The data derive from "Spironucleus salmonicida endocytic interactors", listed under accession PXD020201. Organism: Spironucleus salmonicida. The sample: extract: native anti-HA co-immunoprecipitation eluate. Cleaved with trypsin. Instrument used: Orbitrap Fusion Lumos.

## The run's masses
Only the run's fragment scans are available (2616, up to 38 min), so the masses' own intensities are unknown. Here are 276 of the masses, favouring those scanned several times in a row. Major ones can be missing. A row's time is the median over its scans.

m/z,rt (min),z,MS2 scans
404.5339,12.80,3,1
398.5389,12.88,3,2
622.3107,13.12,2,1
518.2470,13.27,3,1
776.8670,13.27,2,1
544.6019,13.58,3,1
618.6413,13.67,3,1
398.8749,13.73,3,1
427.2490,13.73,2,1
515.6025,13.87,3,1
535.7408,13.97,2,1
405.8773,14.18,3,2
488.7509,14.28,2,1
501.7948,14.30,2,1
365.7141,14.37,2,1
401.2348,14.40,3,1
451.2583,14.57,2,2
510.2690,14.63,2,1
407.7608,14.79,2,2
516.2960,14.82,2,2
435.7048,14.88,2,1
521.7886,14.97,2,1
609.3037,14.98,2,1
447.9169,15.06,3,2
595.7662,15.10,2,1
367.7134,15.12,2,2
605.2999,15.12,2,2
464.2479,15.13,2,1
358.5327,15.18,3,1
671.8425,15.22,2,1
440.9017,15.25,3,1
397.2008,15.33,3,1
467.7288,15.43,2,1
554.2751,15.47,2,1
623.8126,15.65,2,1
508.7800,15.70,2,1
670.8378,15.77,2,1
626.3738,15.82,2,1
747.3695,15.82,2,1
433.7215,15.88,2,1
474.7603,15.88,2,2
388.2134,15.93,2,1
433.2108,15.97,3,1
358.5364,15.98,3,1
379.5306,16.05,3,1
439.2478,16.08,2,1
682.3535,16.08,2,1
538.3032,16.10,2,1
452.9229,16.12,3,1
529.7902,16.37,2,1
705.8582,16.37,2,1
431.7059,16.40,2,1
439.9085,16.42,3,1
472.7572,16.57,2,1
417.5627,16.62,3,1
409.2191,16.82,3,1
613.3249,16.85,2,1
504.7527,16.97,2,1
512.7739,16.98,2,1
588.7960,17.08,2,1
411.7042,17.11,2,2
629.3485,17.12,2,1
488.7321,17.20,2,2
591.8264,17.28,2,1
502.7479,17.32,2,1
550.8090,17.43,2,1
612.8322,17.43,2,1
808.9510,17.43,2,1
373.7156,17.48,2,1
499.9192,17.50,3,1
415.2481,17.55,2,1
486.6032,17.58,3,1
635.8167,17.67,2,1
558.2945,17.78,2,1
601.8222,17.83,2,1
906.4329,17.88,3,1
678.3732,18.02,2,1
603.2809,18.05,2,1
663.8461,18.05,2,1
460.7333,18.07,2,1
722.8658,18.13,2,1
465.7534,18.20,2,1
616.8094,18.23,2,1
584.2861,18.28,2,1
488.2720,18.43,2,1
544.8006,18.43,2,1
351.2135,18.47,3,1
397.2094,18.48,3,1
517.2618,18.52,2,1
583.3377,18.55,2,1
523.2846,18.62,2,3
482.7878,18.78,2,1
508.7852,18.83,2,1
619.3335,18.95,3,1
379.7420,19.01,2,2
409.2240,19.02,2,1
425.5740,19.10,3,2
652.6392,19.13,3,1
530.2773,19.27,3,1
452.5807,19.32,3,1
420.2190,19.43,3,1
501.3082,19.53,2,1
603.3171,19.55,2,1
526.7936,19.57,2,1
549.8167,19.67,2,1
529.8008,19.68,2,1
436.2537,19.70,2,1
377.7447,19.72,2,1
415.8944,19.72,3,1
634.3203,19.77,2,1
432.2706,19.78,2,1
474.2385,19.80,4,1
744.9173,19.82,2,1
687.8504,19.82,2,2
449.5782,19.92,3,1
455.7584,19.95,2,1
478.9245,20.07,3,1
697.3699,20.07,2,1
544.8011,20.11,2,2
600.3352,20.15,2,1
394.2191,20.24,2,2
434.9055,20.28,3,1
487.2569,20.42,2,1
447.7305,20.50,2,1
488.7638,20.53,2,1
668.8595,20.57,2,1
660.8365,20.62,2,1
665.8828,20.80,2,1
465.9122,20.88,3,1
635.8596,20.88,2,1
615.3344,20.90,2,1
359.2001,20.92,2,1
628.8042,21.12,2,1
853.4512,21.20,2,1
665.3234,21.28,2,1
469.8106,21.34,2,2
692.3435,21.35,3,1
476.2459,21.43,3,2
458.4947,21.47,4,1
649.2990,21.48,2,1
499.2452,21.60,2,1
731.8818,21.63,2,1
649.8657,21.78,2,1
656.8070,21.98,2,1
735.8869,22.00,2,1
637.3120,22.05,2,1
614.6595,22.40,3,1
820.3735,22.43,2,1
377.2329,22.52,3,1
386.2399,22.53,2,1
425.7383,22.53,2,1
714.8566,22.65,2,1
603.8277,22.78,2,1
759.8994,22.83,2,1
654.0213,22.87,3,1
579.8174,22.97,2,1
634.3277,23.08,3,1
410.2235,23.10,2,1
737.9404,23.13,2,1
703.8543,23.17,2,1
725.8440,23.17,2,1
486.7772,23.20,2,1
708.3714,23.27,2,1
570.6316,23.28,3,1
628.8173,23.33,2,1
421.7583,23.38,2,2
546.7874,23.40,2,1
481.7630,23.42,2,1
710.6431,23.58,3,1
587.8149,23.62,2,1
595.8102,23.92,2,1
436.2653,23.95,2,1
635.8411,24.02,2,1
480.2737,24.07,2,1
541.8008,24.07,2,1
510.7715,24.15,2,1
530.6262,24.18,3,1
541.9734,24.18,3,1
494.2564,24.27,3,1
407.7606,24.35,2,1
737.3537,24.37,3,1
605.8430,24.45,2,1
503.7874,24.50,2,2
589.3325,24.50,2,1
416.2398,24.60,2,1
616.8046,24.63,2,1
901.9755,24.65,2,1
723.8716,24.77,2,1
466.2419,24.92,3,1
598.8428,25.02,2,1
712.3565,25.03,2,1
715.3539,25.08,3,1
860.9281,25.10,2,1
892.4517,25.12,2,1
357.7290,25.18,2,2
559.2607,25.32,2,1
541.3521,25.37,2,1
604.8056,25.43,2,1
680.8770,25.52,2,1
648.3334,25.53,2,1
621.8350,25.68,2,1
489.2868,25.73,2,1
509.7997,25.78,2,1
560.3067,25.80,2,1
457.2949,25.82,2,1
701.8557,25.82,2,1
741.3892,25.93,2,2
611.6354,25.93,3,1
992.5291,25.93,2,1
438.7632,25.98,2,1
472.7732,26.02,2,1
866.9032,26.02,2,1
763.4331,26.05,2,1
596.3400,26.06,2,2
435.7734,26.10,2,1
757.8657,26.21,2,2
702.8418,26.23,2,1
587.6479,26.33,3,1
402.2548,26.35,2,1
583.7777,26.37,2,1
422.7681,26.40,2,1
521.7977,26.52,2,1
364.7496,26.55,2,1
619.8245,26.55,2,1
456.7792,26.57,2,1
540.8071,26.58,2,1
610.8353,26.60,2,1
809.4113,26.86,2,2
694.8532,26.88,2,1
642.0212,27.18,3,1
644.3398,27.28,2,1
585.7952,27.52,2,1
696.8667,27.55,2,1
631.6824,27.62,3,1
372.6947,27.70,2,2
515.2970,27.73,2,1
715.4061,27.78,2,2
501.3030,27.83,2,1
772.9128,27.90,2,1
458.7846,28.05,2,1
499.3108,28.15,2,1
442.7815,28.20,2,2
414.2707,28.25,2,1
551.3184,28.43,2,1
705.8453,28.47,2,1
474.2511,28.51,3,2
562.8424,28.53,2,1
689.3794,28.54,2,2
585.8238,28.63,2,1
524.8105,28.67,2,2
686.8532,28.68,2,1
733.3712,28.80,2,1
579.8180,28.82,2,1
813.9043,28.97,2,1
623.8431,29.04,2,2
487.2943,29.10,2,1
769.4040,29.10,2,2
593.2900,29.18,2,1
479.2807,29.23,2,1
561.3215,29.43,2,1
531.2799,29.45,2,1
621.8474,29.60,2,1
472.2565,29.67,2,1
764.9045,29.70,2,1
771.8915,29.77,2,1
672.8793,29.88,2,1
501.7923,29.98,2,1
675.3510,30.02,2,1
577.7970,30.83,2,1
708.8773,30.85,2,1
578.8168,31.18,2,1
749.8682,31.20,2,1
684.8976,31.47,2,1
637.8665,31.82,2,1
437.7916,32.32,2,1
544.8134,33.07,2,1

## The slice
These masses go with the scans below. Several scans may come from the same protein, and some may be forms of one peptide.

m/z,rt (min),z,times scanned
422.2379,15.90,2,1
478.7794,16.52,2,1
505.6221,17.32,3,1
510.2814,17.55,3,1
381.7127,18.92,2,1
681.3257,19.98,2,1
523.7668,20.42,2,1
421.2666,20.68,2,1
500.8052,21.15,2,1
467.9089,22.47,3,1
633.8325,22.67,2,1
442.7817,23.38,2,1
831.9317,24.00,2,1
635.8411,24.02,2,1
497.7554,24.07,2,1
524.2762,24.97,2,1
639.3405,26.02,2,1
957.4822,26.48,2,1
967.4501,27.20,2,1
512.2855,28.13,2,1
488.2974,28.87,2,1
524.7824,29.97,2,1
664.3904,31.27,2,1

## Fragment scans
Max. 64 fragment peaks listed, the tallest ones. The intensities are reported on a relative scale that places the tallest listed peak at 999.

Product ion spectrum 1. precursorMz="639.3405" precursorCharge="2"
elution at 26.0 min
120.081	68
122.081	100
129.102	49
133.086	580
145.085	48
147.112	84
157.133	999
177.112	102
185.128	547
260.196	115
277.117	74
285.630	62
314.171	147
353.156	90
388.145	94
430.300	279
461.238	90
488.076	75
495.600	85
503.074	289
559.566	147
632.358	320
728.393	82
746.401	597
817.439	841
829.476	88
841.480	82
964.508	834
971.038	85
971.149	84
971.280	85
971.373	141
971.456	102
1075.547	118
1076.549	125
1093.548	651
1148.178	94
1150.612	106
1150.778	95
Suggested sequence: AIEFANSDAVLK (confidence 0.99)
Source protein: Ankyrin repeat-containing protein (SS50377_26892, V6M2D8)
Fragment assignments: 120.081 is immonium F, 129.102 is y1-18, 147.112 is y1, 157.133 is a2, 185.128 is b2, 260.196 is y2, 277.117 is int EF, 314.171 is b3, 388.145 is int ANSD, 430.300 is y4, 461.238 is b4, 632.358 is y6, 728.393 is y7-18, 746.401 is y7, 817.439 is y8, 964.508 is y9, 1075.547 is y10-18, 1076.549 is y10-18 iso1, 1093.548 is y10

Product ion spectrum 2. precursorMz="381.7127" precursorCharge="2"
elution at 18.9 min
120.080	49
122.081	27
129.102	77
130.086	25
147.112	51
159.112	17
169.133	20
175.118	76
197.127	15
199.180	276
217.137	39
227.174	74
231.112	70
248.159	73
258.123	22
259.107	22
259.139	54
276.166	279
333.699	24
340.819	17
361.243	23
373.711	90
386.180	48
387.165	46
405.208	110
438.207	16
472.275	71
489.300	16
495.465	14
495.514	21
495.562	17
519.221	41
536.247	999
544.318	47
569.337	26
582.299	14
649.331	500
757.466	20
Suggested sequence: LISMNGK (confidence 0.30)
Source protein: Uncharacterized protein (SS50377_18668, V6LM91), if the peptide is right
Fragment assignments: 129.102 is y1-18, 130.086 is y1-17, 147.112 is y1, 199.180 is a2, 227.174 is b2, 519.221 is y5-17, 536.247 is y5, 649.331 is y6

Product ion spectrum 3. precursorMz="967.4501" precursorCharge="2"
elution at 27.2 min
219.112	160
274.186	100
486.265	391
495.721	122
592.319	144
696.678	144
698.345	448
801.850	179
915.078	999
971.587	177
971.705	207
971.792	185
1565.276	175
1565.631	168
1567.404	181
Suggested sequence: AFLPSQDSFQDPDPDVR (confidence 0.90)
Source protein: Uncharacterized protein (SS50377_13910, V6LQE9)
Fragment assignments: 219.112 is b2, 274.186 is y2, 486.265 is y4, 698.345 is y6, 801.850 is y14^2+

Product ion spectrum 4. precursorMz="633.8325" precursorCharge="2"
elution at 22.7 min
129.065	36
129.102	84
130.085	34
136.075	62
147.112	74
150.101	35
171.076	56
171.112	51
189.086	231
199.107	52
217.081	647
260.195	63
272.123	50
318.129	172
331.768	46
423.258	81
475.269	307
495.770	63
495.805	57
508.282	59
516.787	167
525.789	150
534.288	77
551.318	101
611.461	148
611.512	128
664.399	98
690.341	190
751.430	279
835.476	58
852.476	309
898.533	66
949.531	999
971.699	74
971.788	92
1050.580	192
Suggested sequence: TDTPTSIQYIK (confidence 0.99)
Source protein: Uncharacterized protein (SS50377_12239, V6LTY7)
Fragment assignments: 129.102 is y1-18, 130.085 is y1-17, 136.075 is immonium Y, 147.112 is y1, 171.112 is int TP-28, 189.086 is a2, 199.107 is int TP, 217.081 is b2, 260.195 is y2, 318.129 is b3, 423.258 is y3, 475.269 is y8^2+, 516.787 is y9-18^2+, 525.789 is y9^2+, 534.288 is y4-17, 551.318 is y4, 664.399 is y5, 690.341 is int PTSIQY, 751.430 is y6, 852.476 is y7, 949.531 is y8, 1050.580 is y9

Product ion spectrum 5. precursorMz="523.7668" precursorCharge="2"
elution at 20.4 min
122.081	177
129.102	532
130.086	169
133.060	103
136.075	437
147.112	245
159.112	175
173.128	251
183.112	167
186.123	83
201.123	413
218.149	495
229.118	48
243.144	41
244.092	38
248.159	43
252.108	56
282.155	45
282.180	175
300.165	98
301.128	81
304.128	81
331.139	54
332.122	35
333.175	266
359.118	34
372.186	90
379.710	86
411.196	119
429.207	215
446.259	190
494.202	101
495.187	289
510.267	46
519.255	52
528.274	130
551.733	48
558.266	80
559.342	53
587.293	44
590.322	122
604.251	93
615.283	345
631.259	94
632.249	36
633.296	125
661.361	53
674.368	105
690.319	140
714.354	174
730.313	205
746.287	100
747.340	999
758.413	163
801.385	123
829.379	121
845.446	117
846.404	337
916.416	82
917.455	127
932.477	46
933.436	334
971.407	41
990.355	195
Suggested sequence: ISVGGGKEWN (confidence 0.99)
Source protein: Uncharacterized protein (SS50377_19126, V6LL52)
Fragment assignments: 133.060 is y1, 173.128 is a2, 183.112 is b2-18, 201.123 is b2, 243.144 is int GGK, 282.180 is b3-18, 300.165 is int GGGK, 301.128 is y2-18, 372.186 is int GGKE, 558.266 is y4-18, 615.283 is y5-18, 633.296 is y5, 690.319 is y6, 730.313 is y7-17, 747.340 is y7, 829.379 is y8-17, 846.404 is y8, 916.416 is y9-17, 933.436 is y9
Looks chimeric with: QGYYHNEDLIDAK [z=3] - 147.112 is y1, 218.149 is y2, 333.175 is y3, 446.259 is y4, 559.342 is y5, 674.368 is y6, 917.455 is y8

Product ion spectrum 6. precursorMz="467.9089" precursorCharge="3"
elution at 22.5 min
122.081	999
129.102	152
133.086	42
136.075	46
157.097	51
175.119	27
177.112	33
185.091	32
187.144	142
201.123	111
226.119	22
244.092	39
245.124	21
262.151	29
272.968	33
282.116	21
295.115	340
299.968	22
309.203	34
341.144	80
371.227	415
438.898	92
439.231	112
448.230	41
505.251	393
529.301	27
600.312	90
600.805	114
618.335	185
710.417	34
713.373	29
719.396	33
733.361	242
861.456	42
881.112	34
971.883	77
Suggested sequence: SPQDIKDIGWSR (confidence 0.99)
Source protein: RNA helicase (SS50377_11122, V6LXS0)
Fragment assignments: 157.097 is a2, 175.119 is y1, 185.091 is b2, 245.124 is y2-17, 262.151 is y2, 341.144 is int PQD, 438.898 is y11^3+, 439.231 is y11^3+ iso1, 448.230 is y3, 505.251 is y4, 600.312 is y10-18^2+, 600.805 is y10-17^2+, 618.335 is y5, 733.361 is y6, 861.456 is y7

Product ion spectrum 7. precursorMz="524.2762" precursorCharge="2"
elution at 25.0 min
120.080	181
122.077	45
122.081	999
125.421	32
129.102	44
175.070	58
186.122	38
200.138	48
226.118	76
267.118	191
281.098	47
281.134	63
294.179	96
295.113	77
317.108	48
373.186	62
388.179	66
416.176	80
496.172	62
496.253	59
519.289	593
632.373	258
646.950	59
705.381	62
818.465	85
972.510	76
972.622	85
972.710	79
Suggested sequence: DSNVLPQFK (confidence 0.85)
Source protein: Uncharacterized protein (SS50377_12239, V6LTY7)
Fragment assignments: 120.080 is immonium F, 129.102 is y1-18, 175.070 is a2, 294.179 is y2, 317.108 is b3, 373.186 is int PQF, 388.179 is a4, 416.176 is b4, 519.289 is y4, 632.373 is y5

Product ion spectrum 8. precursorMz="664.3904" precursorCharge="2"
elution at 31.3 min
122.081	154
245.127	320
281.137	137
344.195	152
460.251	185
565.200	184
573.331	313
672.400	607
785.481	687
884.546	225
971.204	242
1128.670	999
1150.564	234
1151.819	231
Suggested sequence: AQPFVIVLSPTR (confidence 0.99)
Source protein: RNA helicase (SS50377_11122, V6LXS0)
Fragment assignments: 245.127 is int PF, 344.195 is int PFV, 460.251 is y4, 573.331 is y5, 672.400 is y6, 785.481 is y7, 884.546 is y8, 1128.670 is y10

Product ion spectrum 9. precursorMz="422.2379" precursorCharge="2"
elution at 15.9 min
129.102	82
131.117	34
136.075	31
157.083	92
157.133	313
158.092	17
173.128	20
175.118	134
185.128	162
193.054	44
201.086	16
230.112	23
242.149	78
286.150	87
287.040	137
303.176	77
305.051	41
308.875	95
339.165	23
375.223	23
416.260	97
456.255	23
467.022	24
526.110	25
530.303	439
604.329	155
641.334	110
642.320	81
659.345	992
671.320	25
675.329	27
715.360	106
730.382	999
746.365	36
Suggested sequence: LAENLQR (confidence 0.99)
Source protein: Uncharacterized protein (SS50377_11063, V6LWY5)
Fragment assignments: 157.133 is a2, 158.092 is y1-17, 175.118 is y1, 185.128 is b2, 201.086 is int AE, 242.149 is int LQ, 286.150 is y2-17, 303.176 is y2, 416.260 is y3, 530.303 is y4, 641.334 is y5-18, 642.320 is y5-17, 659.345 is y5, 730.382 is y6

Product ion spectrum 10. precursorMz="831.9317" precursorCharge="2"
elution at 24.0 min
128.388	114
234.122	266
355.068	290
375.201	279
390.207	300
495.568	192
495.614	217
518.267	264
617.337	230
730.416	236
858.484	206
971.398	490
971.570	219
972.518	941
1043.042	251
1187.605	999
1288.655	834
Suggested sequence: NFLTSQNQIVQSQR (confidence 0.99)
Source protein: Uncharacterized protein (SS50377_12945, V6LRV5)
Fragment assignments: 234.122 is a2, 375.201 is b3, 390.207 is y3, 518.267 is y4, 617.337 is y5, 730.416 is y6, 858.484 is y7, 972.518 is y8, 1187.605 is y10, 1288.655 is y11

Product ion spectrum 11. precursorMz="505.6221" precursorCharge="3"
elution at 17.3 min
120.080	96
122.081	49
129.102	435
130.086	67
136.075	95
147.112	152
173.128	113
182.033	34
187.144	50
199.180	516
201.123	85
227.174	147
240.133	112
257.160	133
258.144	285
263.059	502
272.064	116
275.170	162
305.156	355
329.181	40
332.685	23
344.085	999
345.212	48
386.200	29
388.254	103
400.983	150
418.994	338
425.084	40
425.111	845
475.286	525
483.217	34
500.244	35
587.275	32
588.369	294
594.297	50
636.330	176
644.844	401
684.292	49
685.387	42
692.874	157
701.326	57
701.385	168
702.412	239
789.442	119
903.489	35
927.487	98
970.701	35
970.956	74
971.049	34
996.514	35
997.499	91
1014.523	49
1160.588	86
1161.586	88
Suggested sequence: IIKEQNSNISIQK (confidence 0.99)
Source protein: Ankyrin repeat-containing protein (SS50377_13897, V6LQD7)
Fragment assignments: 129.102 is y1-18, 130.086 is y1-17, 147.112 is y1, 173.128 is int IS-28, 199.180 is a2, 201.123 is int IS, 227.174 is b2, 257.160 is y2-18, 258.144 is y2-17, 275.170 is y2, 329.181 is int SIQ, 386.200 is int KEQ, 388.254 is y3, 475.286 is y4, 500.244 is int KEQN, 588.369 is y5, 636.330 is y11-17^2+, 644.844 is y11^2+, 685.387 is y6-17, 692.874 is y12-17^2+, 701.385 is y12^2+, 702.412 is y6, 789.442 is y7, 903.489 is y8, 927.487 is b8, 1014.523 is y9-17, 1160.588 is y10, 1161.586 is y10 iso1

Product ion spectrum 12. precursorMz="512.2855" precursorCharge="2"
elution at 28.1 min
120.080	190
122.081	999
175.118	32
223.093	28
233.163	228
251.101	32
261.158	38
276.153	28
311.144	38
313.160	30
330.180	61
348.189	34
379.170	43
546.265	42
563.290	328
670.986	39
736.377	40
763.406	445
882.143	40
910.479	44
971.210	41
Suggested sequence: LFSLPQYR (confidence 0.95)
Source protein: Uncharacterized protein (SS50377_12945, V6LRV5)
Fragment assignments: 120.080 is immonium F, 175.118 is y1, 233.163 is a2, 261.158 is b2, 330.180 is b3-18, 348.189 is b3, 546.265 is y4-17, 563.290 is y4, 763.406 is y6, 910.479 is y7

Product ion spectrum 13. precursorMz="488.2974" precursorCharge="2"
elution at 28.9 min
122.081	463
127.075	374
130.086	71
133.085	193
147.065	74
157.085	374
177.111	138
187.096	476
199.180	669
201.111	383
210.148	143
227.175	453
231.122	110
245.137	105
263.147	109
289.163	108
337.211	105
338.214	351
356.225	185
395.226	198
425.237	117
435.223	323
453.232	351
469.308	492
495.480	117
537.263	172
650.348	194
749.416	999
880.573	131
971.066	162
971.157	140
Suggested sequence: IIVLDQFK (confidence 0.70)
Source protein: RNA helicase (SS50377_11122, V6LXS0), if the peptide is right
Fragment assignments: 130.086 is y1-17, 199.180 is a2, 227.175 is b2, 537.263 is y4, 650.348 is y5, 749.416 is y6

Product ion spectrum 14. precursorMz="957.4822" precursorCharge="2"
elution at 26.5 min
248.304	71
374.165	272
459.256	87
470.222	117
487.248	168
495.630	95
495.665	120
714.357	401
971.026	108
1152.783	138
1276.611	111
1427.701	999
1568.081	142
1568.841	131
Suggested sequence: STANIPSGLDQAQEDVLR (confidence 0.60)
Source protein: Ankyrin repeat-containing protein (SS50377_13897, V6LQD7), if the peptide is right
Fragment assignments: 374.165 is b4, 459.256 is a5, 470.222 is b5-17, 487.248 is b5, 714.357 is y13^2+, 1427.701 is y13

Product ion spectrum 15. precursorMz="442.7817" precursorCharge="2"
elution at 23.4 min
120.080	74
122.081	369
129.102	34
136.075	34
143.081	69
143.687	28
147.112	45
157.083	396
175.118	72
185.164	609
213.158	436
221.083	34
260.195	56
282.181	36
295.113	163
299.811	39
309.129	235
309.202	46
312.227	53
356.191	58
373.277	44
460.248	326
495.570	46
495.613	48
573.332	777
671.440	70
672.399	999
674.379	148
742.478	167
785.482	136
Relative to scan 8, this peptide measures about 443.22 Da lighter. Recurring here: scan 8's y4, y5, y6 and y7.
Suggested sequence: VIVLSPTR (confidence 0.85) or VLVLSPTR (confidence 0.05)
I/L variants: identical fragment masses.
Source protein: RNA helicase (SS50377_11122, V6LXS0)
Fragment assignments (first sequence): 175.118 is y1, 185.164 is a2, 213.158 is b2, 312.227 is b3, 356.191 is y3-17, 460.248 is y4, 573.332 is y5, 672.399 is y6, 785.482 is y7

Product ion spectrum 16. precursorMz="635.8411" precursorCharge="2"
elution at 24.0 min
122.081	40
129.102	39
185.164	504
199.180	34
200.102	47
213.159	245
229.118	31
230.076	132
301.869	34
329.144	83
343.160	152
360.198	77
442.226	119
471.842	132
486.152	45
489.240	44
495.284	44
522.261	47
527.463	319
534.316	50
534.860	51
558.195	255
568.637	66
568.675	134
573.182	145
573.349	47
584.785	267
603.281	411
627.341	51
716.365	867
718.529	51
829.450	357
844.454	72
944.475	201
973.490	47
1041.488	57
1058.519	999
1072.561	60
Suggested sequence: LVNDILNENAR (confidence 0.99)
Source protein: Uncharacterized protein (SS50377_14657, V6LLB0)
Fragment assignments: 185.164 is a2, 213.159 is b2, 229.118 is int DI, 230.076 is int ND, 329.144 is int VND, 343.160 is int NDI, 360.198 is y3, 442.226 is b4, 489.240 is y4, 603.281 is y5, 716.365 is y6, 829.450 is y7, 944.475 is y8, 1041.488 is y9-17, 1058.519 is y9

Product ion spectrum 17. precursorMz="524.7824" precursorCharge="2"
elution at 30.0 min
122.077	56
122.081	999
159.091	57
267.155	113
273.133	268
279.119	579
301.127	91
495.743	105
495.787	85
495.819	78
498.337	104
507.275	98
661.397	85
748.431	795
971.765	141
Suggested sequence: NWSYLLPR (confidence 0.90)
Source protein: Radial spokehead-like protein (SS50377_16655, V6LH27)
Fragment assignments: 159.091 is immonium W, 273.133 is a2, 301.127 is b2, 498.337 is y4, 661.397 is y5, 748.431 is y6

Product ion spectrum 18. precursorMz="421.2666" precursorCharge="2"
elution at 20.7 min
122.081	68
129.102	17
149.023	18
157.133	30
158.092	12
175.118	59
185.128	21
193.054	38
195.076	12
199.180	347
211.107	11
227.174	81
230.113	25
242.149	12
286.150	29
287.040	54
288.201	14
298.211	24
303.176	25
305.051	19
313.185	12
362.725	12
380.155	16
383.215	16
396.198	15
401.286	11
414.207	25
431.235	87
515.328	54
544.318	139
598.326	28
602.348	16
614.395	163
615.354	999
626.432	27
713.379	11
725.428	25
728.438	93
Suggested sequence: LIALQQR (confidence 0.98)
Source protein: Uncharacterized protein (SS50377_19126, V6LL52)
Fragment assignments: 157.133 is int IA-28, 158.092 is y1-17, 175.118 is y1, 185.128 is int IA, 199.180 is a2, 227.174 is b2, 242.149 is int LQ, 286.150 is y2-17, 298.211 is b3, 303.176 is y2, 313.185 is int ALQ, 414.207 is y3-17, 431.235 is y3, 544.318 is y4, 598.326 is y5-17, 615.354 is y5, 728.438 is y6

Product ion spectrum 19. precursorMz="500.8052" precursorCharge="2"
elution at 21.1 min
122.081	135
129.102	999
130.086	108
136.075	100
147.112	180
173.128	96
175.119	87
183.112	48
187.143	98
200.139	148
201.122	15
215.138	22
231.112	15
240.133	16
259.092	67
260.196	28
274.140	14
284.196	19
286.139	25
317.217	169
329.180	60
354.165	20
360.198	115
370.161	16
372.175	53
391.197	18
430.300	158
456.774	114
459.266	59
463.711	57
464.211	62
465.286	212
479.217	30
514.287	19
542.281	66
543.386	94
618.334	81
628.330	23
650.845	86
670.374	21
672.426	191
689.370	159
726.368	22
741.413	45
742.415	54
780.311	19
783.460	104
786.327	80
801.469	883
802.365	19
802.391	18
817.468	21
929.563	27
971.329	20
Suggested sequence: AKEEILGIK (confidence 0.99)
Source protein: Uncharacterized protein (SS50377_19126, V6LL52)
Fragment assignments: 129.102 is y1-18, 130.086 is y1-17, 147.112 is y1, 183.112 is b2-17, 200.139 is b2, 259.092 is int EE, 260.196 is y2, 284.196 is int ILG, 317.217 is y3, 329.180 is b3, 354.165 is int EEI-18, 372.175 is int EEI, 430.300 is y4, 456.774 is y8-17^2+, 465.286 is y8^2+, 543.386 is y5, 672.426 is y6, 741.413 is b7, 783.460 is y7-18, 801.469 is y7, 929.563 is y8

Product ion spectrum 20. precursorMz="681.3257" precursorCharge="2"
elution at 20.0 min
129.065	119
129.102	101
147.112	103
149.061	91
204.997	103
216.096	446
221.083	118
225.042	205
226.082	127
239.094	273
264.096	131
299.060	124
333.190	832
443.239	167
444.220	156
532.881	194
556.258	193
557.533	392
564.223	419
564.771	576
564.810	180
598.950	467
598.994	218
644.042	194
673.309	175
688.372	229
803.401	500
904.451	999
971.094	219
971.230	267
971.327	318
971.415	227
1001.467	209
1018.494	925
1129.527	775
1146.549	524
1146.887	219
Suggested sequence: TNQNTDNLQWK (confidence 0.99)
Source protein: Uncharacterized protein (SS50377_14657, V6LLB0)
Fragment assignments: 129.102 is y1-18, 147.112 is y1, 216.096 is b2, 333.190 is y2, 443.239 is y3-18, 444.220 is y3-17, 564.771 is y9-18^2+, 688.372 is y5, 803.401 is y6, 904.451 is y7, 1001.467 is y8-17, 1018.494 is y8, 1129.527 is y9-17, 1146.549 is y9

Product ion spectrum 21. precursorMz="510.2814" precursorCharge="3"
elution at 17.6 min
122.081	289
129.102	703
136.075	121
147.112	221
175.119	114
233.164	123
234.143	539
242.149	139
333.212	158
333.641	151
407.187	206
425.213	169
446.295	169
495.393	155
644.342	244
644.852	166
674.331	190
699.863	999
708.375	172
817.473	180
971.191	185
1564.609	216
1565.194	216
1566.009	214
Suggested sequence: IQNNIENKELVSK (confidence 0.99)
Source protein: Ankyrin repeat-containing protein (SS50377_13897, V6LQD7)
Fragment assignments: 129.102 is y1-18, 147.112 is y1, 234.143 is y2, 242.149 is b2, 333.212 is y3, 446.295 is y4, 644.342 is y11^2+, 699.863 is y12-17^2+, 708.375 is y12^2+, 817.473 is y7

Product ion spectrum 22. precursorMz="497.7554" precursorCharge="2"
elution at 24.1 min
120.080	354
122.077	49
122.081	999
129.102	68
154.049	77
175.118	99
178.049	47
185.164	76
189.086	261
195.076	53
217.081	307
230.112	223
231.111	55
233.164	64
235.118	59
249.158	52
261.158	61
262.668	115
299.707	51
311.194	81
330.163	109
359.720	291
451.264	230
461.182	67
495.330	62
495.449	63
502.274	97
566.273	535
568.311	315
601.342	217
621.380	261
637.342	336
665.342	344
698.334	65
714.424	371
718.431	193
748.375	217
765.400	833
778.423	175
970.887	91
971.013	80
Suggested sequence: SELVFM[Oxidation]PR (confidence 0.70)
Source protein: Uncharacterized protein (SS50377_11063, V6LWY5), if the peptide is right
Fragment assignments: 120.080 is immonium F, 175.118 is y1, 189.086 is a2, 217.081 is b2, 330.163 is b3, 502.274 is y4-64, 566.273 is y4, 601.342 is y5-64, 665.342 is y5, 714.424 is y6-64, 778.423 is y6

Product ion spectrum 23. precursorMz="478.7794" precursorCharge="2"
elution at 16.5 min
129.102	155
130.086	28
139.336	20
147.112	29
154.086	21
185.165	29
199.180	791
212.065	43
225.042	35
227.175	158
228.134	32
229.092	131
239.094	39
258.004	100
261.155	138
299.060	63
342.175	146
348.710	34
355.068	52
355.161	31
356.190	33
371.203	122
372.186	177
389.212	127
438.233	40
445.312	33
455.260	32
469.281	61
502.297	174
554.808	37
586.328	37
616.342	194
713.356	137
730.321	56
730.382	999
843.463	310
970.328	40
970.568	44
Suggested sequence: IINNLQNK (confidence 0.99)
Source protein: Ankyrin repeat-containing protein (SS50377_13897, V6LQD7)
Fragment assignments: 129.102 is y1-18, 130.086 is y1-17, 147.112 is y1, 199.180 is a2, 227.175 is b2, 228.134 is int IN, 229.092 is int NN, 261.155 is y2, 342.175 is int INN, 356.190 is int NLQ, 371.203 is y3-18, 372.186 is y3-17, 389.212 is y3, 438.233 is b4-17, 455.260 is b4, 502.297 is y4, 616.342 is y5, 713.356 is y6-17, 730.382 is y6, 843.463 is y7

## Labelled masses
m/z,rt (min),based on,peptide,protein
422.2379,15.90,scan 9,LAENLQR,Uncharacterized protein (V6LWY5)
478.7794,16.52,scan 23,IINNLQNK,Ankyrin repeat-containing protein (V6LQD7)
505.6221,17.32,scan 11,IIKEQNSNISIQK,Ankyrin repeat-containing protein (V6LQD7)
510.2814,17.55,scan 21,IQNNIENKELVSK,Ankyrin repeat-containing protein (V6LQD7)
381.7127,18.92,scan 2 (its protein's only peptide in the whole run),LISMNGK (only a guess),"Uncharacterized protein (V6LM91), if the peptide is right (rests on one peptide)"
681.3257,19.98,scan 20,TNQNTDNLQWK,Uncharacterized protein (V6LLB0)
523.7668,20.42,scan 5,ISVGGGKEWN,Uncharacterized protein (V6LL52)
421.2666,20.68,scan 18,LIALQQR,Uncharacterized protein (V6LL52)
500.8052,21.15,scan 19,AKEEILGIK,Uncharacterized protein (V6LL52)
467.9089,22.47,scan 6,SPQDIKDIGWSR,RNA helicase (V6LXS0)
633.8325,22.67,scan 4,TDTPTSIQYIK,Uncharacterized protein (V6LTY7)
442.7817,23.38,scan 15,VIVLSPTR,RNA helicase (V6LXS0)
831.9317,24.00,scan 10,NFLTSQNQIVQSQR,Uncharacterized protein (V6LRV5)
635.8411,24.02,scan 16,LVNDILNENAR,Uncharacterized protein (V6LLB0)
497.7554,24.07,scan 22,SELVFM[Oxidation]PR (uncertain),"Uncharacterized protein (V6LWY5), if the peptide is right"
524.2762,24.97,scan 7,DSNVLPQFK,Uncharacterized protein (V6LTY7)
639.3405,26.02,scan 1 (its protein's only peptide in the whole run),AIEFANSDAVLK,Ankyrin repeat-containing protein (V6M2D8) (rests on one peptide)
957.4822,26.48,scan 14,STANIPSGLDQAQEDVLR (uncertain),"Ankyrin repeat-containing protein (V6LQD7), if the peptide is right"
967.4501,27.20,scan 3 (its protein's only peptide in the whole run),AFLPSQDSFQDPDPDVR,Uncharacterized protein (V6LQE9) (rests on one peptide)
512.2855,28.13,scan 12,LFSLPQYR,Uncharacterized protein (V6LRV5)
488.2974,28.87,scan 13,IIVLDQFK (uncertain),"RNA helicase (V6LXS0), if the peptide is right"
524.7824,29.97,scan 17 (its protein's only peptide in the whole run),NWSYLLPR,Radial spokehead-like protein (V6LH27) (rests on one peptide)
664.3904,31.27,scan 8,AQPFVIVLSPTR,RNA helicase (V6LXS0)

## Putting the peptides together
- Scans 4 and 7: 2 peptides of Uncharacterized protein (SS50377_12239, V6LTY7). These scans cover residues 100-108 and 262-272 of its 525 residues.
- Scans 5, 18 and 19: 3 peptides of Uncharacterized protein (SS50377_19126, V6LL52). These scans cover residues 48-56, 426-432 and 502-511 of its 511 residues.
- Scans 6, 8 and 15: 3 peptides of RNA helicase (SS50377_11122, V6LXS0). These scans cover residues 193-204 and 211-222 of its 604 residues. Scan 13 may belong here too.
- Scans 10 and 12: 2 peptides of Uncharacterized protein (SS50377_12945, V6LRV5). These scans cover residues 66-79 and 284-291 of its 838 residues.
- Scans 11, 21 and 23: 3 peptides of Ankyrin repeat-containing protein (SS50377_13897, V6LQD7). These scans cover residues 388-395, 622-634 and 665-677 of its 716 residues. Scan 14 may belong here too.
- Scans 16 and 20: 2 peptides of Uncharacterized protein (SS50377_14657, V6LLB0). These scans cover residues 673-683 and 927-937 of its 1138 residues.